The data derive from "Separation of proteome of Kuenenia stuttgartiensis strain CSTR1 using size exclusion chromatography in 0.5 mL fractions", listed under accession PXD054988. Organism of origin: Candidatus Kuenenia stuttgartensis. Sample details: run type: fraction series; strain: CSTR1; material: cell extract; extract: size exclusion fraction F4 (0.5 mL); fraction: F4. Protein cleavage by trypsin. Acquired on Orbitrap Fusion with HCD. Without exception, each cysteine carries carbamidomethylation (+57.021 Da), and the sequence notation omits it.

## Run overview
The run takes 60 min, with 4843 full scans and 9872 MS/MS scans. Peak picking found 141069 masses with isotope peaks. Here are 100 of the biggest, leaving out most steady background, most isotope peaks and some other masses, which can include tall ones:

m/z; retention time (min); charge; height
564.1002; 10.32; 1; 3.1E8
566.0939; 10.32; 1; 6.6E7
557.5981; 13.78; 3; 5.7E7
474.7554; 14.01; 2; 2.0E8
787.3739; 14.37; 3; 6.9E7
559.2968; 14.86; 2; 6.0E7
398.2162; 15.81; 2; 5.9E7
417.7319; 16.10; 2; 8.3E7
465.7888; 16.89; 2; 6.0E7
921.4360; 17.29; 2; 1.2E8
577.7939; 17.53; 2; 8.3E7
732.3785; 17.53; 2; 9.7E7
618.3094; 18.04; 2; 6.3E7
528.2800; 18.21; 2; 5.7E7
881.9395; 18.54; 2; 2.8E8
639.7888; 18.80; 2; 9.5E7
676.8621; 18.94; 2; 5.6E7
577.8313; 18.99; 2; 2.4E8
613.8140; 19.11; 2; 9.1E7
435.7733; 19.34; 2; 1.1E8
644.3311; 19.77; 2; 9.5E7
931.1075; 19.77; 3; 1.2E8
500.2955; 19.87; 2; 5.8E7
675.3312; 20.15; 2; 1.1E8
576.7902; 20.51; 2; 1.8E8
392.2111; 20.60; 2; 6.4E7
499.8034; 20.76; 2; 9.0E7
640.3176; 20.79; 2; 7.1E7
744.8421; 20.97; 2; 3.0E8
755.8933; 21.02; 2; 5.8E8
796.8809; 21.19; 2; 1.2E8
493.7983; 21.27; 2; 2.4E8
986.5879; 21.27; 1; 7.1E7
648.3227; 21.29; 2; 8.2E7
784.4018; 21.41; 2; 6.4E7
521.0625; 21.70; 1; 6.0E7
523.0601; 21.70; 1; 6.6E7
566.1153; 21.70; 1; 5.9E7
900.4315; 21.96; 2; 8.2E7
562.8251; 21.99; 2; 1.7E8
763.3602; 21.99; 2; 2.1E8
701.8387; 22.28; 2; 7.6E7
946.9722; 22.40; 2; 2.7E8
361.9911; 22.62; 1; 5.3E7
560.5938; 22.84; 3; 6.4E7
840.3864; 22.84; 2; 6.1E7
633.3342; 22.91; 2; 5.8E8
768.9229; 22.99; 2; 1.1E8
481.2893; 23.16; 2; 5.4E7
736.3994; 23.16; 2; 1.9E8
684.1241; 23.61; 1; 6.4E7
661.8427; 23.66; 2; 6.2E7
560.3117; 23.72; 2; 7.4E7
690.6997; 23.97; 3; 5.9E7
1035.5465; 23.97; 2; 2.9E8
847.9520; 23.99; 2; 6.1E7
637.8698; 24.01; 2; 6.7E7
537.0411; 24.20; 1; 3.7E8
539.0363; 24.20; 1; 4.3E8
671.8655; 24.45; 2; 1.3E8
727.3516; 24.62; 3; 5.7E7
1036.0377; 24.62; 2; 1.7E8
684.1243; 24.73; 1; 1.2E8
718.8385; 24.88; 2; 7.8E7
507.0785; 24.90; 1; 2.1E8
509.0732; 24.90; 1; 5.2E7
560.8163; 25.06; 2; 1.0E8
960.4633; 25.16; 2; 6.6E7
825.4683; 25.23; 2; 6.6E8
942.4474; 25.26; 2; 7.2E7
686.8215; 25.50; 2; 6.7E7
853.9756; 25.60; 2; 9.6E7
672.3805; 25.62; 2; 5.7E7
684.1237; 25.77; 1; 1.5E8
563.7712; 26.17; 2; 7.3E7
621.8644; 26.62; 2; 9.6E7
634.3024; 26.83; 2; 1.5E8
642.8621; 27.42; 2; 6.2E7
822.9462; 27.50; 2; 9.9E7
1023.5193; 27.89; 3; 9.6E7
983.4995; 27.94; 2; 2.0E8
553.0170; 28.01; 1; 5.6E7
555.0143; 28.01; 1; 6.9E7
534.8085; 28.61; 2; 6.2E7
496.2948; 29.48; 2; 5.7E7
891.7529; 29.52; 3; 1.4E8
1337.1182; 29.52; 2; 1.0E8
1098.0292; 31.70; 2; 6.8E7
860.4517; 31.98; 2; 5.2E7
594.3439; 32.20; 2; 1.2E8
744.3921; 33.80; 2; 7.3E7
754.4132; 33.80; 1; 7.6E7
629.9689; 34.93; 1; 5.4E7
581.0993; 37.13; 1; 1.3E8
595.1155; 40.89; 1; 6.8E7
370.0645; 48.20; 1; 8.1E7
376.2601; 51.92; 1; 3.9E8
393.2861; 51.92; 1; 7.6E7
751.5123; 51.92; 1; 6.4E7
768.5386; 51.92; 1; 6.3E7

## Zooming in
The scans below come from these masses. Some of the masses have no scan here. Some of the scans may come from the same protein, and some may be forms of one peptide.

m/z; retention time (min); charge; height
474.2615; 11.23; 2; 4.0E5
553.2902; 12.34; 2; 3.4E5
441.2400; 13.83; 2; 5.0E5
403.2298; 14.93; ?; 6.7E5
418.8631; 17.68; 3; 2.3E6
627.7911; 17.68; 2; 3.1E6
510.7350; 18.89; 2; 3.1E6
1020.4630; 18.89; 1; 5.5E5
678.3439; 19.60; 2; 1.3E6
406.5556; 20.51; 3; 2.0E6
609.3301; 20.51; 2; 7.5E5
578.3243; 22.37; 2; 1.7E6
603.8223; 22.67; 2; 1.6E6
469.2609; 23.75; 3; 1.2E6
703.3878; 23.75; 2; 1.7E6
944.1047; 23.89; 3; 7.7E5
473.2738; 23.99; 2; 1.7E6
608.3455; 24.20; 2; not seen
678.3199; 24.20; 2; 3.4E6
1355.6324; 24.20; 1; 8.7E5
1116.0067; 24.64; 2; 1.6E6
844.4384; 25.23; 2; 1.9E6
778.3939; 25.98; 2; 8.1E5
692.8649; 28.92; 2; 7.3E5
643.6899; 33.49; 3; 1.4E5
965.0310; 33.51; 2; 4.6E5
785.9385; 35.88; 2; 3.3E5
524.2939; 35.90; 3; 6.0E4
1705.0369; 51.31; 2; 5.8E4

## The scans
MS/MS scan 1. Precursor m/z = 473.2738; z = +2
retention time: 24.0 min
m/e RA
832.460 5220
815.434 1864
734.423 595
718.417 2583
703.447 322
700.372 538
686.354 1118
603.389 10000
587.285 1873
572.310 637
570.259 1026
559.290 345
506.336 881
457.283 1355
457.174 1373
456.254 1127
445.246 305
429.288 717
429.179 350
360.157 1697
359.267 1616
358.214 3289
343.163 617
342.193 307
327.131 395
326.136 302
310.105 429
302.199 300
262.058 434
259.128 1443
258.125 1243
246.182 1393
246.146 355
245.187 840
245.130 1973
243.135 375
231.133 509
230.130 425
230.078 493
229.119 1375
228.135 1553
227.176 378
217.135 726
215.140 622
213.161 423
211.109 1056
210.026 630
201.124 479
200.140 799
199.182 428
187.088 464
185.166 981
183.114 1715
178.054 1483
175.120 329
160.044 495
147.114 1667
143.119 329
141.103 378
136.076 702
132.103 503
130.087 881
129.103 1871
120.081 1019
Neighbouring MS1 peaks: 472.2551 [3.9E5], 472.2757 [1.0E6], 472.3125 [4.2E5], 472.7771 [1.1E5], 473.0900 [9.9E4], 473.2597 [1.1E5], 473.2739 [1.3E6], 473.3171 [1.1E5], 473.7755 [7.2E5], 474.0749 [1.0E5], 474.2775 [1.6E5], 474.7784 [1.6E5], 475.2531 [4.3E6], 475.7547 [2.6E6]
Explained peaks: y5 at 603.389 | y7 at 832.460 | int. PFL at 358.214 | y6 at 718.417 | int. PF at 245.130 | b5 at 587.285 | y1-H2O at 129.103 | y7-NH3 at 815.434 | int. DPF at 360.157 | y1 at 147.114 | y3 at 359.267 | b2 at 228.135 | y2 at 246.182 | int. PFLV at 457.283 | b2-NH3 at 211.109 | b5-NH3 at 570.259 | immonium F at 120.081 | int. LV-CO at 185.166 | y1-NH3 at 130.087 | y4 at 506.336 | a2 at 200.140 | int. PF-CO at 217.135 | b3 at 343.163 | b6 at 700.372 | int. ND at 230.078 | int. LV at 213.161 | int. NDP at 327.131 | a5 at 559.290 | b3-NH3 at 326.136 | y5^2 at 302.199
Ranking:
#1 INDPFLVK, probability 99%

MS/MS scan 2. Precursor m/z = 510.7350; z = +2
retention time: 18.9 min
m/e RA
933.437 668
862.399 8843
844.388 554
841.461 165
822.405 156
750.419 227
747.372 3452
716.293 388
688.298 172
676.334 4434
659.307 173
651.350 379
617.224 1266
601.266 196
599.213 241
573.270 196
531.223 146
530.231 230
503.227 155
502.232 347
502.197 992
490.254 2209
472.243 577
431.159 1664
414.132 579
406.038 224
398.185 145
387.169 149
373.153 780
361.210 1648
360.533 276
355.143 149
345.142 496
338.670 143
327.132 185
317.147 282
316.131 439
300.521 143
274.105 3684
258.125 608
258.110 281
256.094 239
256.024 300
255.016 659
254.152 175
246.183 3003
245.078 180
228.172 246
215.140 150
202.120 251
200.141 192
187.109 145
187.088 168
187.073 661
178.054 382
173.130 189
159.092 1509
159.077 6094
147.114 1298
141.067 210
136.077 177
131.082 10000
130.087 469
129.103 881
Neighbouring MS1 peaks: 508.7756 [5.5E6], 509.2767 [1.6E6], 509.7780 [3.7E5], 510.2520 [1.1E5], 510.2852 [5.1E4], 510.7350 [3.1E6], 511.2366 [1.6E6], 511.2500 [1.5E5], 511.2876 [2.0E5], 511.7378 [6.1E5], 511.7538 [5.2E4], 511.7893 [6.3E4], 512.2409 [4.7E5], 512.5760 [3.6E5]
Explained peaks: a2 at 131.082 | y7 at 862.399 | b2 at 159.077 | y5 at 676.334 | b3 at 274.105 | y6 at 747.372 | y2 at 246.183 | y4 at 490.254 | int. WED at 431.159 | y3 at 361.210 | immonium W at 159.092 | y1 at 147.114 | int. DAWE at 502.197 | y1-H2O at 129.103 | int. DAW at 373.153 | y8 at 933.437 | int. AD at 187.073 | int. AW at 258.125 | y4-H2O at 472.243 | y7-H2O at 844.388 | b4 at 345.142 | y1-NH3 at 130.087 | int. WE at 316.131 | a4 at 317.147 | int. ADA at 258.110 | y2-H2O at 228.172 | b3-H2O at 256.094 | int. WEDV at 530.231 | b2-H2O at 141.067 | b4-H2O at 327.132 | int. ED at 245.078 | y5-NH3 at 659.307 | a5 at 503.227 | int. AWE at 387.169 | b5 at 531.223 | y5^2 at 338.670
Ranking:
#1 SADAWEDVK, probability 99%

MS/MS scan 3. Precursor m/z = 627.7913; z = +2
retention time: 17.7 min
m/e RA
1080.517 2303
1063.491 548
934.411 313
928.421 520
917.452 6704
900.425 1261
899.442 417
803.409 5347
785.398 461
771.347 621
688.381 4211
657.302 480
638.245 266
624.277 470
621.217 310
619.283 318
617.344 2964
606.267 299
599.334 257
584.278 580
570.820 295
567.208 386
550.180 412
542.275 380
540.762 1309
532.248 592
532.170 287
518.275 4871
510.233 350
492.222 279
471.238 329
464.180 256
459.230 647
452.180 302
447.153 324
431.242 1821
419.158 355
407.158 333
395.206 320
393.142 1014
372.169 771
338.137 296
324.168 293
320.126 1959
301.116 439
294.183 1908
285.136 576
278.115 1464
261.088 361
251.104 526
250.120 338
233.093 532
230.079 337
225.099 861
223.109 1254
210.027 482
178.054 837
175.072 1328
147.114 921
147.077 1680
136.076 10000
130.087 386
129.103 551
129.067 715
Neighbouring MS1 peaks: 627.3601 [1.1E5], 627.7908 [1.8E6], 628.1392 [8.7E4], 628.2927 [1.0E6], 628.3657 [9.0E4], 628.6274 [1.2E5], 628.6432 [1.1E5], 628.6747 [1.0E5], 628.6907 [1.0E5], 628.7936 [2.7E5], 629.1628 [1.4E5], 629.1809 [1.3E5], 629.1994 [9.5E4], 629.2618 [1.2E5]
Explained peaks: immonium Y at 136.076 | y8 at 917.452 | y7 at 803.409 | y4 at 518.275 | y6 at 688.381 | y5 at 617.344 | y9 at 1080.517 | b3-H2O at 320.126 | y2 at 294.183 | y3 at 431.242 | a2 at 147.077 | int. YN at 278.115 | b2 at 175.072 | y9^2 at 540.762 | y8-NH3 at 900.425 | int. SY-CO at 223.109 | int. YND at 393.142 | y1 at 147.114 | int. SH at 225.099 | int. SHF at 372.169 | y8^2 at 459.230 | y9-NH3^2 at 532.248 | y10^2 at 584.278 | int. HF at 285.136 | y1-H2O at 129.103 | y9-NH3 at 1063.491 | int. SY-H2O at 233.093 | int. SY at 251.104 | y7-H2O at 785.398 | int. NDA at 301.116 | y8-H2O at 899.442 | b5-NH3 at 550.180 | b5 at 567.208 | y1-NH3 at 130.087 | int. YN-CO at 250.120 | int. ND at 230.079 | int. VSHF at 471.238 | int. AVSH at 395.206 | precursor-NH3^2 at 619.283 | b6-NH3 at 621.217 | b4 at 452.180 | b3 at 338.137 | int. VSH at 324.168 | b6 at 638.245 | y5-H2O at 599.334 | int. YNDA at 464.180
Ranking:
#1 SSYNDAVSHFK, probability 99%

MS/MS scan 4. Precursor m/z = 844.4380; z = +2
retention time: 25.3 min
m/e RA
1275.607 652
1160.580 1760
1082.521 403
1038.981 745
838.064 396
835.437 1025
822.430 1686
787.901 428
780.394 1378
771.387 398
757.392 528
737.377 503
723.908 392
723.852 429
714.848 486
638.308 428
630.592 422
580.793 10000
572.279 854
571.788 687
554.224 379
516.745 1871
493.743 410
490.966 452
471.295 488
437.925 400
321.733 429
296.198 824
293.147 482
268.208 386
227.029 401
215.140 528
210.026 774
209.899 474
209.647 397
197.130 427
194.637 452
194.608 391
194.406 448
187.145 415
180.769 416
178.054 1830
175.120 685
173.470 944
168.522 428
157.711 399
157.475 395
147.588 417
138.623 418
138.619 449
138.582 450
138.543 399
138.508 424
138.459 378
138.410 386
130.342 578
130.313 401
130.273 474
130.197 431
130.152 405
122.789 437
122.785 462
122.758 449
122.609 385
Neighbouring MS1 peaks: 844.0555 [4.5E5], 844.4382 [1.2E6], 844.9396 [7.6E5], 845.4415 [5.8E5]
Explained peaks: -
Ranking: not identified

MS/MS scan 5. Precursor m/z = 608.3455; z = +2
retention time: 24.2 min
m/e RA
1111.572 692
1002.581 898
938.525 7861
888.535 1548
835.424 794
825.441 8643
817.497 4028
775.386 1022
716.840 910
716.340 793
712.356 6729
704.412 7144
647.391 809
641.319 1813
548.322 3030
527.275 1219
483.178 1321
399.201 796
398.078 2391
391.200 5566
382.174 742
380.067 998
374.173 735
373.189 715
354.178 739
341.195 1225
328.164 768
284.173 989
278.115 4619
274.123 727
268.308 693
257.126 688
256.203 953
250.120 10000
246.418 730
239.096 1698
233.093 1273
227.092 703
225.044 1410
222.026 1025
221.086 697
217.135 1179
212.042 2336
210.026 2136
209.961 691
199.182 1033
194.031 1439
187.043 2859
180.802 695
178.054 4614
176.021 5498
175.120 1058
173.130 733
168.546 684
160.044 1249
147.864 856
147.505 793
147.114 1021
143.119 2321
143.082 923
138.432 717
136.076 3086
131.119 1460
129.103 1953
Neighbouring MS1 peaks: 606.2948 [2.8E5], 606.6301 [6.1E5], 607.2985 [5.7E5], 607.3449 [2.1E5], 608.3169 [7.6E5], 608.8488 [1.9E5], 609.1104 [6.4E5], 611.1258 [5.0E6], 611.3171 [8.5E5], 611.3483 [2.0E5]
Explained peaks: y6 at 704.412 | y7 at 817.497 | immonium Y at 136.076 | y4 at 548.322 | y8 at 888.535 | y1 at 175.120 | b2 at 143.082 | y9 at 1002.581 | y5 at 647.391 | b5 at 399.201 | b4 at 328.164 | b5-NH3 at 382.174
Ranking:
#1 AAANALGVPLYR, probability 99%

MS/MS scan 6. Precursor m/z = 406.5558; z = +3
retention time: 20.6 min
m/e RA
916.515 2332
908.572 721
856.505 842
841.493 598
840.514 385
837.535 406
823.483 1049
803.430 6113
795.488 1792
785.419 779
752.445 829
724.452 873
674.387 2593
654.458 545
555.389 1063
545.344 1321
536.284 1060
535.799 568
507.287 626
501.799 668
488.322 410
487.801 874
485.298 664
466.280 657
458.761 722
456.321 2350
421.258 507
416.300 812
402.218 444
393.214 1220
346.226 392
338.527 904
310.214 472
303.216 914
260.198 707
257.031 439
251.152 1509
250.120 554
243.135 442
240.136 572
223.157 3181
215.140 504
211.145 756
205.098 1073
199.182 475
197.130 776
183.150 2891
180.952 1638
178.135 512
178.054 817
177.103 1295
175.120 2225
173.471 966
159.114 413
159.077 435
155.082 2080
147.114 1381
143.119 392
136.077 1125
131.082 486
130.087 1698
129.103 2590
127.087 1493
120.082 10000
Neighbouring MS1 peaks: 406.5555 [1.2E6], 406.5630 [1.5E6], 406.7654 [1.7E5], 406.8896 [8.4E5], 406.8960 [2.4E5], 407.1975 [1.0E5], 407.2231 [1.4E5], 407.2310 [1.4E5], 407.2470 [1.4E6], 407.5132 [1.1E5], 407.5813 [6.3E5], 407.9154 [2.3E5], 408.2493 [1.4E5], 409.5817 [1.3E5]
Explained peaks: immonium F at 120.082 | y6 at 803.430 | int. PI-CO at 183.150 | y5 at 674.387 | y7 at 916.515 | y1 at 175.120 | int. GP at 155.082 | int. GP-CO at 127.087 | y4 at 545.344 | a2 at 177.103 | y6-H2O^2 at 393.214 | b2 at 205.098 | y2 at 303.216 | y8^3 at 338.527 | y3 at 416.300 | y6-H2O at 785.419 | int. PI at 211.145 | y7^2 at 458.761 | y8^2 at 507.287 | y9^2 at 535.799 | int. IE-CO at 215.140 | y6^2 at 402.218 | int. IE at 243.135
Ranking:
#1 FGPIEEEIKR, probability 99%

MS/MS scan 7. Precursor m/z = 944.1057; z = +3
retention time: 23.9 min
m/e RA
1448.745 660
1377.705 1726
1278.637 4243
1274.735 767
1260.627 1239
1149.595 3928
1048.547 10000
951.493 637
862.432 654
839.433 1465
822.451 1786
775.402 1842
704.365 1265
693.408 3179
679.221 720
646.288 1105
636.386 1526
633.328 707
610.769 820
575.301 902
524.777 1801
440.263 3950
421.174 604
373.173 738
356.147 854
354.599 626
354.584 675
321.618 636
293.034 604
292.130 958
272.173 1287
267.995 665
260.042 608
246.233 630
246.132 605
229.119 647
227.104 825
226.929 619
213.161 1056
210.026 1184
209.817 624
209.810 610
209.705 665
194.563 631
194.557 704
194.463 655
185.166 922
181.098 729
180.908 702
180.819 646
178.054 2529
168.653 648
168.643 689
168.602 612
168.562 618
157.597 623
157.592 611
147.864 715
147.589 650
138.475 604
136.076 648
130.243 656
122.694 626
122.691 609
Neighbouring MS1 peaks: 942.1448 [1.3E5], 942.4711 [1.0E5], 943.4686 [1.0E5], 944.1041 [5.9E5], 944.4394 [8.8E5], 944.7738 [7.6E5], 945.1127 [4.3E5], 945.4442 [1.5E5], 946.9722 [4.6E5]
Explained peaks: y10 at 1048.547 | y12 at 1278.637 | y4 at 440.263 | y11 at 1149.595 | y7 at 693.408 | b7 at 775.402 | y10^2 at 524.777 | y8 at 822.451 | y13 at 1377.705 | y6 at 636.386 | y2 at 272.173 | b6 at 704.365 | y12-H2O at 1260.627 | b2 at 213.161 | int. YQ at 292.130 | a2 at 185.166 | y11^2 at 575.301 | int. PEE at 356.147 | int. PE at 227.104 | b5 at 633.328 | y14 at 1448.745 | b8 at 862.432 | immonium Y at 136.076 | int. VE at 229.119 | y9 at 951.493 | int. YQE at 421.174
Ranking:
#1 IVYQEAASCECAAVETPEEGPVPAPR, probability 99%

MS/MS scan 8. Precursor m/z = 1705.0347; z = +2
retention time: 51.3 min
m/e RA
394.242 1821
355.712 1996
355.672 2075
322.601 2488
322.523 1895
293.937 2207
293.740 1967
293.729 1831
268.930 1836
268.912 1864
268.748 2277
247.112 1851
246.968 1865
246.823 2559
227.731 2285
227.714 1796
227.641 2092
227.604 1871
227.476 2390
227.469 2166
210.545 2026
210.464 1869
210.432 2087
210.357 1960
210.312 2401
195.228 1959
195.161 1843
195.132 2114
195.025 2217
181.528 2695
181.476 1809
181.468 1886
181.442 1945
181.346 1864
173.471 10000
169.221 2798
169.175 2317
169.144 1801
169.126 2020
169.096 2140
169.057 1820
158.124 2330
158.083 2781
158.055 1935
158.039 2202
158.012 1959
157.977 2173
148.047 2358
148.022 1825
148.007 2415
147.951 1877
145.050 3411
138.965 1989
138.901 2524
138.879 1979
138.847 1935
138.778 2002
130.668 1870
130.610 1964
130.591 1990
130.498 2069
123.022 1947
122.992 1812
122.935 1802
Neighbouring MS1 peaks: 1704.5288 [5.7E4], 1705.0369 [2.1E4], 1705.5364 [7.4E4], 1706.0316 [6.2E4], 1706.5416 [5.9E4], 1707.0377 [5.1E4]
Explained peaks: -
Ranking: no peptide assigned

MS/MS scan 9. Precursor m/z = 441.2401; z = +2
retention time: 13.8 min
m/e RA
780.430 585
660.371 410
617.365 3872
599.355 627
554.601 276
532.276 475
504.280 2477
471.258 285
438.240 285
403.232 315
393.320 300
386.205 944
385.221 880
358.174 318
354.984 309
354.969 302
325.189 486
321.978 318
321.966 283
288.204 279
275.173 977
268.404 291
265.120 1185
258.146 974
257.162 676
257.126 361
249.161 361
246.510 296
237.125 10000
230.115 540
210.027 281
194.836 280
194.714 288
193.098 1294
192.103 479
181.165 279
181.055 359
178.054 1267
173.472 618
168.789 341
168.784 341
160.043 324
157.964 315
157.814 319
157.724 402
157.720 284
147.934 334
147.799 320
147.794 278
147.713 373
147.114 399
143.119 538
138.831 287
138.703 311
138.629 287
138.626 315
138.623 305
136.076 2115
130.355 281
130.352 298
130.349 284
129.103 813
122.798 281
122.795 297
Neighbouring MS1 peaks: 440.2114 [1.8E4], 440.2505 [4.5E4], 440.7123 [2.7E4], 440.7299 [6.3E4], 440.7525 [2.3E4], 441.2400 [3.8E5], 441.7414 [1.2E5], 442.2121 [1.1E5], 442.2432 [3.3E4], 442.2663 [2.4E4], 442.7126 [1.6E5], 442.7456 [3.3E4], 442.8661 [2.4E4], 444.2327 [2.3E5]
Explained peaks: a2 at 237.125 | y5 at 617.365 | y4 at 504.280 | immonium Y at 136.076 | b2 at 265.120 | y2 at 275.173 | y2-NH3 at 258.146 | y3-NH3 at 386.205 | y3-H2O at 385.221 | y1-H2O at 129.103 | y2-H2O at 257.162 | y5-H2O at 599.355 | y6 at 780.430 | int. TQ at 230.115 | y1 at 147.114 | int. QQ at 257.126 | int. TQQ at 358.174 | y3 at 403.232 | int. LTQQ at 471.258
Ranking:
#1 TYLTQQK, probability 65%
#2 TYLTQAGK, probability 35%
More than one sequence is compatible with the scan.

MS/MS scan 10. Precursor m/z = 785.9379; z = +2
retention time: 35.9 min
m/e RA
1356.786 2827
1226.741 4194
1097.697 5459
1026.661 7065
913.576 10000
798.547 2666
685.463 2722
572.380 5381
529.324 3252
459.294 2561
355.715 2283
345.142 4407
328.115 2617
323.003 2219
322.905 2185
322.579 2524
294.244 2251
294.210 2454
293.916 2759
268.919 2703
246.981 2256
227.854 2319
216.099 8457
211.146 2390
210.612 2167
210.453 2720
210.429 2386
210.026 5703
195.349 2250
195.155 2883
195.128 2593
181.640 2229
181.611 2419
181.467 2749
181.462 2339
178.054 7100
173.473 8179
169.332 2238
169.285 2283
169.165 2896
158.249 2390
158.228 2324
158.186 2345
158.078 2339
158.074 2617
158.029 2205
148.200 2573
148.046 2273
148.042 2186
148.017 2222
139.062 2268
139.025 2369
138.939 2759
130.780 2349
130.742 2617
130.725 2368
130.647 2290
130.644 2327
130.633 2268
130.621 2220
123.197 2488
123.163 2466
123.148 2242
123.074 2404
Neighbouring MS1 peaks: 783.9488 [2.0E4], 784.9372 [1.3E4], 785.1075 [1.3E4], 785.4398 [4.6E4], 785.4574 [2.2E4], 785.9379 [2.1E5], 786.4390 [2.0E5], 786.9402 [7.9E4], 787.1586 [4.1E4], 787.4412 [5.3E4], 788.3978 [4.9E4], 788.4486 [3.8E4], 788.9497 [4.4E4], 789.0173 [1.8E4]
Explained peaks: y8 at 913.576 | b2 at 216.099 | y9 at 1026.661 | y10 at 1097.697 | y5 at 572.380 | b3 at 345.142 | y11 at 1226.741 | y6 at 685.463 | y7 at 798.547 | b3-NH3 at 328.115 | y4 at 459.294
Ranking:
#1 TNEEAIDLILQAIK, probability 99%

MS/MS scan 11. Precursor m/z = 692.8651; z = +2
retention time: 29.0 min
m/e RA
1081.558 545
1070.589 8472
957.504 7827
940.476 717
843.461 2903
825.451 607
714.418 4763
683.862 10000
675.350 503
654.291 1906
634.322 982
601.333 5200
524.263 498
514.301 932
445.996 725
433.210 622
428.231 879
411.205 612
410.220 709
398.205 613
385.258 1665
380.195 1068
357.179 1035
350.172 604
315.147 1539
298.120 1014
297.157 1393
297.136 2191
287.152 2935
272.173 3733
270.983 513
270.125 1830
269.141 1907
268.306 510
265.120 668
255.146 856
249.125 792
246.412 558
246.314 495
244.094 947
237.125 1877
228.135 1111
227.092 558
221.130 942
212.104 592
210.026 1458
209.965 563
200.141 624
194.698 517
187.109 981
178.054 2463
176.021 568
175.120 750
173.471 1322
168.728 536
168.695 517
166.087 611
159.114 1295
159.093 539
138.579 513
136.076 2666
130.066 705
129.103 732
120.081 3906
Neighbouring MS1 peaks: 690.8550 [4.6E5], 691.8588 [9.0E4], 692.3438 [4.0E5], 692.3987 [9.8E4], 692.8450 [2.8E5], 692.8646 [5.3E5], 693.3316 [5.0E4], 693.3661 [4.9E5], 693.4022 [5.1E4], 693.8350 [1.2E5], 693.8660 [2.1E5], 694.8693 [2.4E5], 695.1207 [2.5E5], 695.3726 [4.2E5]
Explained peaks: precursor-H2O^2 at 683.862 | y9 at 1070.589 | y8 at 957.504 | y5 at 601.333 | y6 at 714.418 | y2 at 272.173 | a2 at 287.152 | y7 at 843.461 | b2-H2O at 297.136 | b5-NH3 at 654.291 | y3 at 385.258 | b2 at 315.147 | int. LN at 228.135 | int. LNE at 357.179 | b2-NH3 at 298.120 | int. NE at 244.094 | y4 at 514.301 | b3 at 428.231 | y2-NH3 at 255.146 | y1 at 175.120 | y8-NH3 at 940.476 | b3-H2O at 410.220 | int. LN-CO at 200.141 | b3-NH3 at 411.205 | y7-H2O at 825.451 | immonium W at 159.093 | b4-H2O at 524.263
Ranking:
#1 QWLNELSEIPR, probability 99%

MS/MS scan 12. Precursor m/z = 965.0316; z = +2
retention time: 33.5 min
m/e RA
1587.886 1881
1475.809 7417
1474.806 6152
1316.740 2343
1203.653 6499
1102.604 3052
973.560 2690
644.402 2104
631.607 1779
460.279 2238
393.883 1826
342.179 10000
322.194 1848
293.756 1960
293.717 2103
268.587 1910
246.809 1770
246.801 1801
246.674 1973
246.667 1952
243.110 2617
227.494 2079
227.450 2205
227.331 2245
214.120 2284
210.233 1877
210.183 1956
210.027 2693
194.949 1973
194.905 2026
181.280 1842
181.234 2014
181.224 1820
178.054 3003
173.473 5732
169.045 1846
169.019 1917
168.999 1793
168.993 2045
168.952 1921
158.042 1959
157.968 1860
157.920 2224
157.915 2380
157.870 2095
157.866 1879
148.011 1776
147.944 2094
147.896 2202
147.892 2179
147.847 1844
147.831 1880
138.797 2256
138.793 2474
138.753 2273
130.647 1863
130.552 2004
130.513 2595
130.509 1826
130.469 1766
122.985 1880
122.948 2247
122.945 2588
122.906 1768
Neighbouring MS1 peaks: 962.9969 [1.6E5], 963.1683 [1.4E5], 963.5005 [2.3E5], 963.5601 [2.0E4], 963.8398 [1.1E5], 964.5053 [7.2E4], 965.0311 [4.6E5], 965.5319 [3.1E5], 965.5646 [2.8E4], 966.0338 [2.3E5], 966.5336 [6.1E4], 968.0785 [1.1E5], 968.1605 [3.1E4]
Explained peaks: b3 at 342.179 | y14 iso1 at 1475.809 | y11 at 1203.653 | y14 at 1474.806 | y10 at 1102.604 | y9 at 973.560 | y12 at 1316.740 | b2 at 214.120 | y4 at 460.279 | y6 at 644.402 | y15 at 1587.886
Ranking:
#1 VNQIGTLTETLDAIELAK, probability 99%

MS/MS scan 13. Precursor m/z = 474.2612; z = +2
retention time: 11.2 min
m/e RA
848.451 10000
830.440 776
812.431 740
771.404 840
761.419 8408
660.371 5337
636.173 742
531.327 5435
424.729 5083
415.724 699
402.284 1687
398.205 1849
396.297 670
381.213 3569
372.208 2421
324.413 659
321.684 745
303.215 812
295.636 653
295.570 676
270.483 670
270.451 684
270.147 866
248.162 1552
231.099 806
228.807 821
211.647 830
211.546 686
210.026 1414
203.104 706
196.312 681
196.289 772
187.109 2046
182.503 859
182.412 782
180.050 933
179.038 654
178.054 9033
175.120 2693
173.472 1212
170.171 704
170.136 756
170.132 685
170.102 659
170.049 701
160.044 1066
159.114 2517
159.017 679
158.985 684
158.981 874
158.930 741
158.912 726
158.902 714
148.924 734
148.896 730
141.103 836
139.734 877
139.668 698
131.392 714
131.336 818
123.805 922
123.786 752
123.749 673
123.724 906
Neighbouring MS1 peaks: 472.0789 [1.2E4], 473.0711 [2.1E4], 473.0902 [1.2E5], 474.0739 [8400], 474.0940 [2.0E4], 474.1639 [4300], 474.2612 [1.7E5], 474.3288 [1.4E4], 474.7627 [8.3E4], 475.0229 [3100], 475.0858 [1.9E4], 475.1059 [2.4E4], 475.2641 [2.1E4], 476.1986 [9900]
Explained peaks: y7 at 848.451 | y6 at 761.419 | y4 at 531.327 | y5 at 660.371 | y7^2 at 424.729 | y6^2 at 381.213 | y1 at 175.120 | a2 at 159.114 | y6-H2O^2 at 372.208 | b2 at 187.109 | y3 at 402.284 | b3-H2O at 270.147 | y2 at 303.215 | int. TE at 231.099 | y7-H2O at 830.440 | y5-H2O^2 at 321.684 | int. TE-CO at 203.104 | y7-H2O^2 at 415.724
Ranking:
#1 VSTEEVKR, probability 99%

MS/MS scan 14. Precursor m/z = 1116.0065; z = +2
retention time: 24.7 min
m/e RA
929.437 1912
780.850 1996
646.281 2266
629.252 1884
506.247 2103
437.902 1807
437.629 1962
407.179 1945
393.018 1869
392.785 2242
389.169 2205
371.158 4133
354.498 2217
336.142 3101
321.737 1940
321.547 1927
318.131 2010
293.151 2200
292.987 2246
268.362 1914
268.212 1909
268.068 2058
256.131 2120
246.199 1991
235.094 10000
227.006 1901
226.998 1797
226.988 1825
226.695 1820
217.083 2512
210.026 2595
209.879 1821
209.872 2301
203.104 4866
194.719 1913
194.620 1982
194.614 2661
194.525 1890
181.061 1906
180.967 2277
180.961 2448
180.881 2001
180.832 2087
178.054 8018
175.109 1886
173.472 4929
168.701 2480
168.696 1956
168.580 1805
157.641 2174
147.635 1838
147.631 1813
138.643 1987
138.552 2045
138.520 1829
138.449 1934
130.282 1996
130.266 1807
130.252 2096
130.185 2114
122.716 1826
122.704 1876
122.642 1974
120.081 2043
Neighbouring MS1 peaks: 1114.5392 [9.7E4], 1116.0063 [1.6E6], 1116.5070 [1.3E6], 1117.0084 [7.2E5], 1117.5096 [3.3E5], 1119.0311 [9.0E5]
Explained peaks: -
Ranking: not identified

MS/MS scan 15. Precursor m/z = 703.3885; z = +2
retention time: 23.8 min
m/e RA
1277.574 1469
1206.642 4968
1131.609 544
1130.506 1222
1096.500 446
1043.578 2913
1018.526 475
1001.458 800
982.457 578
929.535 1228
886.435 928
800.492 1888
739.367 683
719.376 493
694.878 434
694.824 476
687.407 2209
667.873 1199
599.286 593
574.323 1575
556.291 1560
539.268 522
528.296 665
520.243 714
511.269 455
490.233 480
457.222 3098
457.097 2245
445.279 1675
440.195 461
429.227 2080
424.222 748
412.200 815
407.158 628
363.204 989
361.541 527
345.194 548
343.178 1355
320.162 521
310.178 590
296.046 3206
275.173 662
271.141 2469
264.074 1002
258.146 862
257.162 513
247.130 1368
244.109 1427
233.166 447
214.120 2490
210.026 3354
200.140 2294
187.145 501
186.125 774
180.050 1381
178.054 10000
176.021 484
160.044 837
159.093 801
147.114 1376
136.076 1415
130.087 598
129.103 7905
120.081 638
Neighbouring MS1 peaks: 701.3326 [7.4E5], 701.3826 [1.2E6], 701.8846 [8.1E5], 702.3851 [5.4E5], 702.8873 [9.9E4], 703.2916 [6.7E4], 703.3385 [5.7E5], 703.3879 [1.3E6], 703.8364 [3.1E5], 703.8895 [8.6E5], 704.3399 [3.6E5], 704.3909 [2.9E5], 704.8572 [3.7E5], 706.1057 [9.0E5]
Explained peaks: y1-H2O at 129.103 | y10 at 1206.642 | y9 at 1043.578 | b2 at 200.140 | y6 at 687.407 | y7 at 800.492 | y4 at 445.279 | y5 at 574.323 | immonium Y at 136.076 | y1 at 147.114 | y8 at 929.535 | y11^2 at 667.873 | b3 at 363.204 | y2-NH3 at 258.146 | int. YNEI at 520.243 | y2 at 275.173 | int. YNE at 407.158 | y1-NH3 at 130.087 | b3-H2O at 345.194 | b10 at 1131.609 | y2-H2O at 257.162 | b6 at 719.376 | b9 at 1018.526 | precursor-NH3^2 at 694.878
Ranking:
#1 AKYNEIIEGLQK, probability 99%

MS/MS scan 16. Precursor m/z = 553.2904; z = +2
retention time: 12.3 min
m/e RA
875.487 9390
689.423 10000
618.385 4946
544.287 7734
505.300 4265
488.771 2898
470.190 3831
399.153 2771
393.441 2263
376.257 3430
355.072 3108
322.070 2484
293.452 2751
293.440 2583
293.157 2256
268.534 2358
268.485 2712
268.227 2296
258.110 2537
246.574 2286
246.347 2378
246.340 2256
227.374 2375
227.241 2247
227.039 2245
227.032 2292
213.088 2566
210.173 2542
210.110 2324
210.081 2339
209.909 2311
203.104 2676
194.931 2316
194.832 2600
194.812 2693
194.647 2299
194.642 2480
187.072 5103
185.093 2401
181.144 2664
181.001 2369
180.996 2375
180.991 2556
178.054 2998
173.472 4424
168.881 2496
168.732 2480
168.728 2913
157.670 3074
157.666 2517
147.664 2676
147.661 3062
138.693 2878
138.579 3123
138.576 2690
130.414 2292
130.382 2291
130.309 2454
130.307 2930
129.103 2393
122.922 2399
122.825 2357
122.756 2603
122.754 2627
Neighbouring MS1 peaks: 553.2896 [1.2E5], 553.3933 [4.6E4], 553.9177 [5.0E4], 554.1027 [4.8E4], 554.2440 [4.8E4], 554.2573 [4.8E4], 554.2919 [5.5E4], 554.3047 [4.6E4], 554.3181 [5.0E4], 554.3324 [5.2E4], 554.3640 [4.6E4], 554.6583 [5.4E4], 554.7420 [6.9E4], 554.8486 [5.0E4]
Explained peaks: y6 at 689.423 | y8 at 875.487 | precursor-H2O^2 at 544.287 | y5 at 618.385 | y4 at 505.300 | b5-H2O at 470.190 | y3 at 376.257 | y9^2 at 488.771 | b4-H2O at 399.153 | a2 at 203.104 | b2-H2O at 213.088 | int. GEA at 258.110 | y1-H2O at 129.103
Ranking:
#1 ETGEALETKK, probability 99%

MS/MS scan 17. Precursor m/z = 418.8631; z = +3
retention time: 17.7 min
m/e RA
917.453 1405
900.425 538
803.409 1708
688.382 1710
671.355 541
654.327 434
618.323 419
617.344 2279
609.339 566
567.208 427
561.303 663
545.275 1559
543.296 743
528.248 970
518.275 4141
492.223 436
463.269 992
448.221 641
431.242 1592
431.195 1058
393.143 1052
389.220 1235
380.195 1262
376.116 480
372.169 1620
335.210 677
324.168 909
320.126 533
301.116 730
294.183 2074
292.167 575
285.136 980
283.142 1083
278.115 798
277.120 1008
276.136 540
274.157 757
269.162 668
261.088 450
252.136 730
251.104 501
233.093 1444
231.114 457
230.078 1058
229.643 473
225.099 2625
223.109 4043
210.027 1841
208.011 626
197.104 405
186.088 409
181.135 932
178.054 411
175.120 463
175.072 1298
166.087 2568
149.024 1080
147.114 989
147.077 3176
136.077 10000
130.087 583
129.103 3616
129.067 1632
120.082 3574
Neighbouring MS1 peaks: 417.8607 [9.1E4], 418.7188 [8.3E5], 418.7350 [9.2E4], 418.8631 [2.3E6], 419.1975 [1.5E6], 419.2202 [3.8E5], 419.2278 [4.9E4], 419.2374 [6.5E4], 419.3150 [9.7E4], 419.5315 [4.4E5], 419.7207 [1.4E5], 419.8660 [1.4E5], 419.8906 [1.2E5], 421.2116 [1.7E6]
The same neutral mass as scan 3, in a different charge state and at about the same time. The peaks in common include scan 3's y1, y2, y3, y4, y5, y6, y7 and y8.
Explained peaks: immonium Y at 136.077 | y4 at 518.275 | int. SY-CO at 223.109 | y1-H2O at 129.103 | immonium F at 120.082 | a2 at 147.077 | int. SH at 225.099 | y5 at 617.344 | y2 at 294.183 | y6 at 688.382 | y7 at 803.409 | int. SHF at 372.169 | y3 at 431.242 | int. SY-H2O at 233.093 | y8 at 917.453 | b2 at 175.072 | int. ND at 230.078 | int. YND at 393.143 | y1 at 147.114 | int. HF at 285.136 | int. VSH at 324.168 | int. YN at 278.115 | int. NDA at 301.116 | y1-NH3 at 130.087 | y6-NH3 at 671.355 | y8-NH3 at 900.425 | b3-H2O at 320.126 | int. SY at 251.104 | b5 at 567.208 | int. SH-CO at 197.104
Ranking:
#1 SSYNDAVSHFK, probability 99%

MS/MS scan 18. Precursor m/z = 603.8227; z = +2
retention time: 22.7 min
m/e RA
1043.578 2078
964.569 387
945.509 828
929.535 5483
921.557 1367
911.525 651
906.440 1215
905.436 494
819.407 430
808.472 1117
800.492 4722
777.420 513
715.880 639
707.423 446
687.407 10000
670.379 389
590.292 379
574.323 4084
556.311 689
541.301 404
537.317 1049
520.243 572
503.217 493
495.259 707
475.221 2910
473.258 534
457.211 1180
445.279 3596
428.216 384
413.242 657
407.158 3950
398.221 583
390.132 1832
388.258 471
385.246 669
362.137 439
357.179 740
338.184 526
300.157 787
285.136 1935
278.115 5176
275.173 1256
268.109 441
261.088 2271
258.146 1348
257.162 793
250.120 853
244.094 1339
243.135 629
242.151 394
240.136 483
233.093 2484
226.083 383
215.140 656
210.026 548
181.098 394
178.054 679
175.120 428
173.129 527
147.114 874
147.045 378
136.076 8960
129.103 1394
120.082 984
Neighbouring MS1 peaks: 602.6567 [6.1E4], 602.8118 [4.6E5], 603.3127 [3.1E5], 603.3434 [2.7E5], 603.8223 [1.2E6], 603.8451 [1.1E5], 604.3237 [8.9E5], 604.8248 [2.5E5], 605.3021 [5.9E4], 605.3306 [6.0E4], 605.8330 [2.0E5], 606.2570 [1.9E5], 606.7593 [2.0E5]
Against scan 15, this peptide measures about 199.13 Da lighter. The peaks in common include that scan's y1, y2, y4, y5, y6, y7, y8 and y9. Moved by the same mass: scan 15's b6 to 520.243 (b4 here).
Explained peaks: y6 at 687.407 | immonium Y at 136.076 | y8 at 929.535 | b2 at 278.115 | y7 at 800.492 | y5 at 574.323 | b3 at 407.158 | y4 at 445.279 | b2-NH3 at 261.088 | y9 at 1043.578 | b3-NH3 at 390.132 | y1-H2O at 129.103 | y2-NH3 at 258.146 | int. NE at 244.094 | y2 at 275.173 | y1 at 147.114 | a2 at 250.120 | y2-H2O at 257.162 | int. IEG at 300.157 | int. NEI at 357.179 | y5-H2O at 556.311 | int. IIEG at 413.242 | int. EI-CO at 215.140 | y8-H2O at 911.525 | int. EI at 243.135 | b4 at 520.243 | b4-NH3 at 503.217 | y3 at 388.258 | int. LQ at 242.151 | y6-NH3 at 670.379 | int. EGLQ at 428.216 | int. NE-H2O at 226.083
Ranking:
#1 YNEIIEGLQK, probability 99%

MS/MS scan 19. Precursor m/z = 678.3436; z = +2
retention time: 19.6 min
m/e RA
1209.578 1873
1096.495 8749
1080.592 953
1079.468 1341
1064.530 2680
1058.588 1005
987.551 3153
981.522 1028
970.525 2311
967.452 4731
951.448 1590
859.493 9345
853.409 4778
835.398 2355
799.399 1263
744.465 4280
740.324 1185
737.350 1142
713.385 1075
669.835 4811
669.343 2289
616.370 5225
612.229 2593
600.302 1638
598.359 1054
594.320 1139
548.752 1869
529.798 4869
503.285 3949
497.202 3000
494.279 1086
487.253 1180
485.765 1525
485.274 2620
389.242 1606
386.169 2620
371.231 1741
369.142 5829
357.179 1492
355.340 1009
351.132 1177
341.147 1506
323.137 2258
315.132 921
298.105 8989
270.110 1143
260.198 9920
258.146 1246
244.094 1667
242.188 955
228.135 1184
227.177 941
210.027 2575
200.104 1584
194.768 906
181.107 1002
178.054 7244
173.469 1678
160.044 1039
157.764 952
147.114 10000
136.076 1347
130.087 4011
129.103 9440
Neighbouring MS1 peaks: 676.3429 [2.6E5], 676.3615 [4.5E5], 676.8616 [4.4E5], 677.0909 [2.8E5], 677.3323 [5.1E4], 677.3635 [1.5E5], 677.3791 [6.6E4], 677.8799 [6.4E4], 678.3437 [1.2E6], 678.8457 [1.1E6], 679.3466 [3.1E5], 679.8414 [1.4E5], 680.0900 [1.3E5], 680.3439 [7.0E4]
Explained peaks: y1 at 147.114 | y2 at 260.198 | y1-H2O at 129.103 | y7 at 859.493 | b3 at 298.105 | b10 at 1096.495 | b4 at 369.142 | y5 at 616.370 | y9^2 at 529.798 | precursor-NH3^2 at 669.835 | b8 at 853.409 | b9 at 967.452 | y6 at 744.465 | y1-NH3 at 130.087 | y4 at 503.285 | y8 at 987.551 | b5 at 497.202 | int. GEAQ at 386.169 | y4-H2O at 485.274 | b6 at 612.229 | b8-H2O at 835.398 | y8-NH3 at 970.525 | precursor-H2O^2 at 669.343 | b11 at 1209.578 | b10^2 at 548.752 | y3-H2O at 371.231 | int. QD at 244.094 | y3 at 389.242 | int. AQ at 200.104 | y8-NH3^2 at 485.765 | a4 at 341.147 | int. LNE at 357.179 | b10-NH3 at 1079.468 | b7 at 740.324 | int. LN at 228.135 | b4-H2O at 351.132 | a3 at 270.110 | y10^2 at 594.320 | y8^2 at 494.279 | y5-H2O at 598.359 | y9 at 1058.588 | y2-H2O at 242.188 | int. AQD at 315.132
Ranking:
#1 [Gln->pyro-Glu]-QGEAQDKLNELK, probability 99%

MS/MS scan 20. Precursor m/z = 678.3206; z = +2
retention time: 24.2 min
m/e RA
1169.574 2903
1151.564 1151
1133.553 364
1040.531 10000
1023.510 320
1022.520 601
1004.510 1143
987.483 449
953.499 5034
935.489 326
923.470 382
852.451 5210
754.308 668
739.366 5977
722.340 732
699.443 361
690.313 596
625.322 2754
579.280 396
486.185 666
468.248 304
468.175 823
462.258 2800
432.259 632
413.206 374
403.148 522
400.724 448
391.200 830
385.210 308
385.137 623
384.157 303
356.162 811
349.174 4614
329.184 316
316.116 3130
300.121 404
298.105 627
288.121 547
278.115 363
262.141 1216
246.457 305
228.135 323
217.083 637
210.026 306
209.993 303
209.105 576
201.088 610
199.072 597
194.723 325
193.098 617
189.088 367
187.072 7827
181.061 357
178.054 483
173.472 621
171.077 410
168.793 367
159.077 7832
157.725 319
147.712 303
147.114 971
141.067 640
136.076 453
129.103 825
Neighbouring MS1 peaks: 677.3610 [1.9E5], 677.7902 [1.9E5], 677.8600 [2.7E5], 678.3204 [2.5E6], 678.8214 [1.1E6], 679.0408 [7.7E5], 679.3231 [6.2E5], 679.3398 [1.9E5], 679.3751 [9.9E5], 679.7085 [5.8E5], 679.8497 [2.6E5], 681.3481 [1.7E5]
Explained peaks: y9 at 1040.531 | a2 at 159.077 | b2 at 187.072 | y6 at 739.366 | y7 at 852.451 | y8 at 953.499 | y3 at 349.174 | b3 at 316.116 | y10 at 1169.574 | y4 at 462.258 | y5 at 625.322 | y2 at 262.141 | y10-H2O at 1151.564 | y1 at 147.114 | int. LNY at 391.200 | y1-H2O at 129.103 | y6-NH3 at 722.340 | b5-H2O at 486.185 | int. ES at 217.083 | b3-H2O at 298.105 | b4-H2O at 385.137 | int. AE at 201.088 | y9-H2O at 1022.520 | int. ES-H2O at 199.072 | a3 at 288.121 | b4 at 403.148 | immonium Y at 136.076 | int. ST-H2O at 171.077 | int. ST at 189.088 | int. NY at 278.115 | y8-H2O at 935.489 | int. LN at 228.135 | y9-NH3 at 1023.510 | int. TLN at 329.184 | y8-H2O^2 at 468.248
Ranking:
#1 DAESTLNYLSDK, probability 99%

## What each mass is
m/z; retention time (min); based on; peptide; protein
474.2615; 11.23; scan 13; VSTEEVKR; Uncharacterized protein (Q1PYA1)
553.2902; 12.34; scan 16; ETGEALETKK; Uncharacterized protein (Q1PYA1)
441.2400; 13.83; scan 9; TYLTQQK (uncertain); Uncharacterized protein (Q1PYA1), if the peptide is right
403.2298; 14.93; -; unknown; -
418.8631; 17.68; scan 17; SSYNDAVSHFK; Uncharacterized protein (Q1PYA1)
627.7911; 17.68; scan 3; SSYNDAVSHFK; Uncharacterized protein (Q1PYA1)
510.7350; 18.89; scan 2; SADAWEDVK; Uncharacterized protein (Q1PYA1)
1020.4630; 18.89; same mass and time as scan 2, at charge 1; SADAWEDVK; Uncharacterized protein (Q1PYA1)
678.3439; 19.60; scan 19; [Gln->pyro-Glu]-QGEAQDKLNELK; Uncharacterized protein (Q1PYA1)
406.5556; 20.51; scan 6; FGPIEEEIKR; motA
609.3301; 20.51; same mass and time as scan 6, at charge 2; FGPIEEEIKR; motA
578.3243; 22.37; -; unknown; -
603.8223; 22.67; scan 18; YNEIIEGLQK; Uncharacterized protein (Q1PYA1)
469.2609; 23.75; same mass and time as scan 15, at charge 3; AKYNEIIEGLQK; Uncharacterized protein (Q1PYA1)
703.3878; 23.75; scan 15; AKYNEIIEGLQK; Uncharacterized protein (Q1PYA1)
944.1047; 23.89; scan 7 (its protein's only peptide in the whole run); IVYQEAASCECAAVETPEEGPVPAPR; NqrE (rests on one peptide)
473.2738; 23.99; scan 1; INDPFLVK; motA
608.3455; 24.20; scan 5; AAANALGVPLYR; eno
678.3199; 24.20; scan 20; DAESTLNYLSDK; Uncharacterized protein (Q1PYA1)
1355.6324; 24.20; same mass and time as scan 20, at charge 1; DAESTLNYLSDK; Uncharacterized protein (Q1PYA1)
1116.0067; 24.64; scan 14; unknown; -
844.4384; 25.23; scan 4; unknown; -
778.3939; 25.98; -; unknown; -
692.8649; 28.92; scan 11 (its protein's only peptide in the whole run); QWLNELSEIPR; grpE (rests on one peptide)
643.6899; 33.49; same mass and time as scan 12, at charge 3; VNQIGTLTETLDAIELAK; eno
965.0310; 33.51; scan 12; VNQIGTLTETLDAIELAK; eno
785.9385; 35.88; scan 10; TNEEAIDLILQAIK; eno
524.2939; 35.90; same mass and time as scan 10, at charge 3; TNEEAIDLILQAIK; eno
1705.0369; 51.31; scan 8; unknown; -

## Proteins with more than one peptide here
- Scans 1 and 6: 2 peptides of Flagellar motor rotation protein MotA (motA, Q1Q4Q9, Kuenenia stuttgartiensis). These scans cover residues 73-82 and 105-112 of its 262 residues.
- Scans 2, 3, 13, 15, 16, 17, 18, 19 and 20: 8 peptides of Uncharacterized protein (KsCSTR_12150, Q1PYA1, Kuenenia stuttgartiensis). These scans cover residues 46-63, 76-87, 104-115, 117-128, 131-139 and 151-161 of its 161 residues. Scan 9 may belong here too.
- Scans 5, 10 and 12: 3 peptides of Enolase (eno, Q1PYT0, Kuenenia stuttgartiensis). These scans cover residues 122-133, 215-228 and 340-357 of its 430 residues.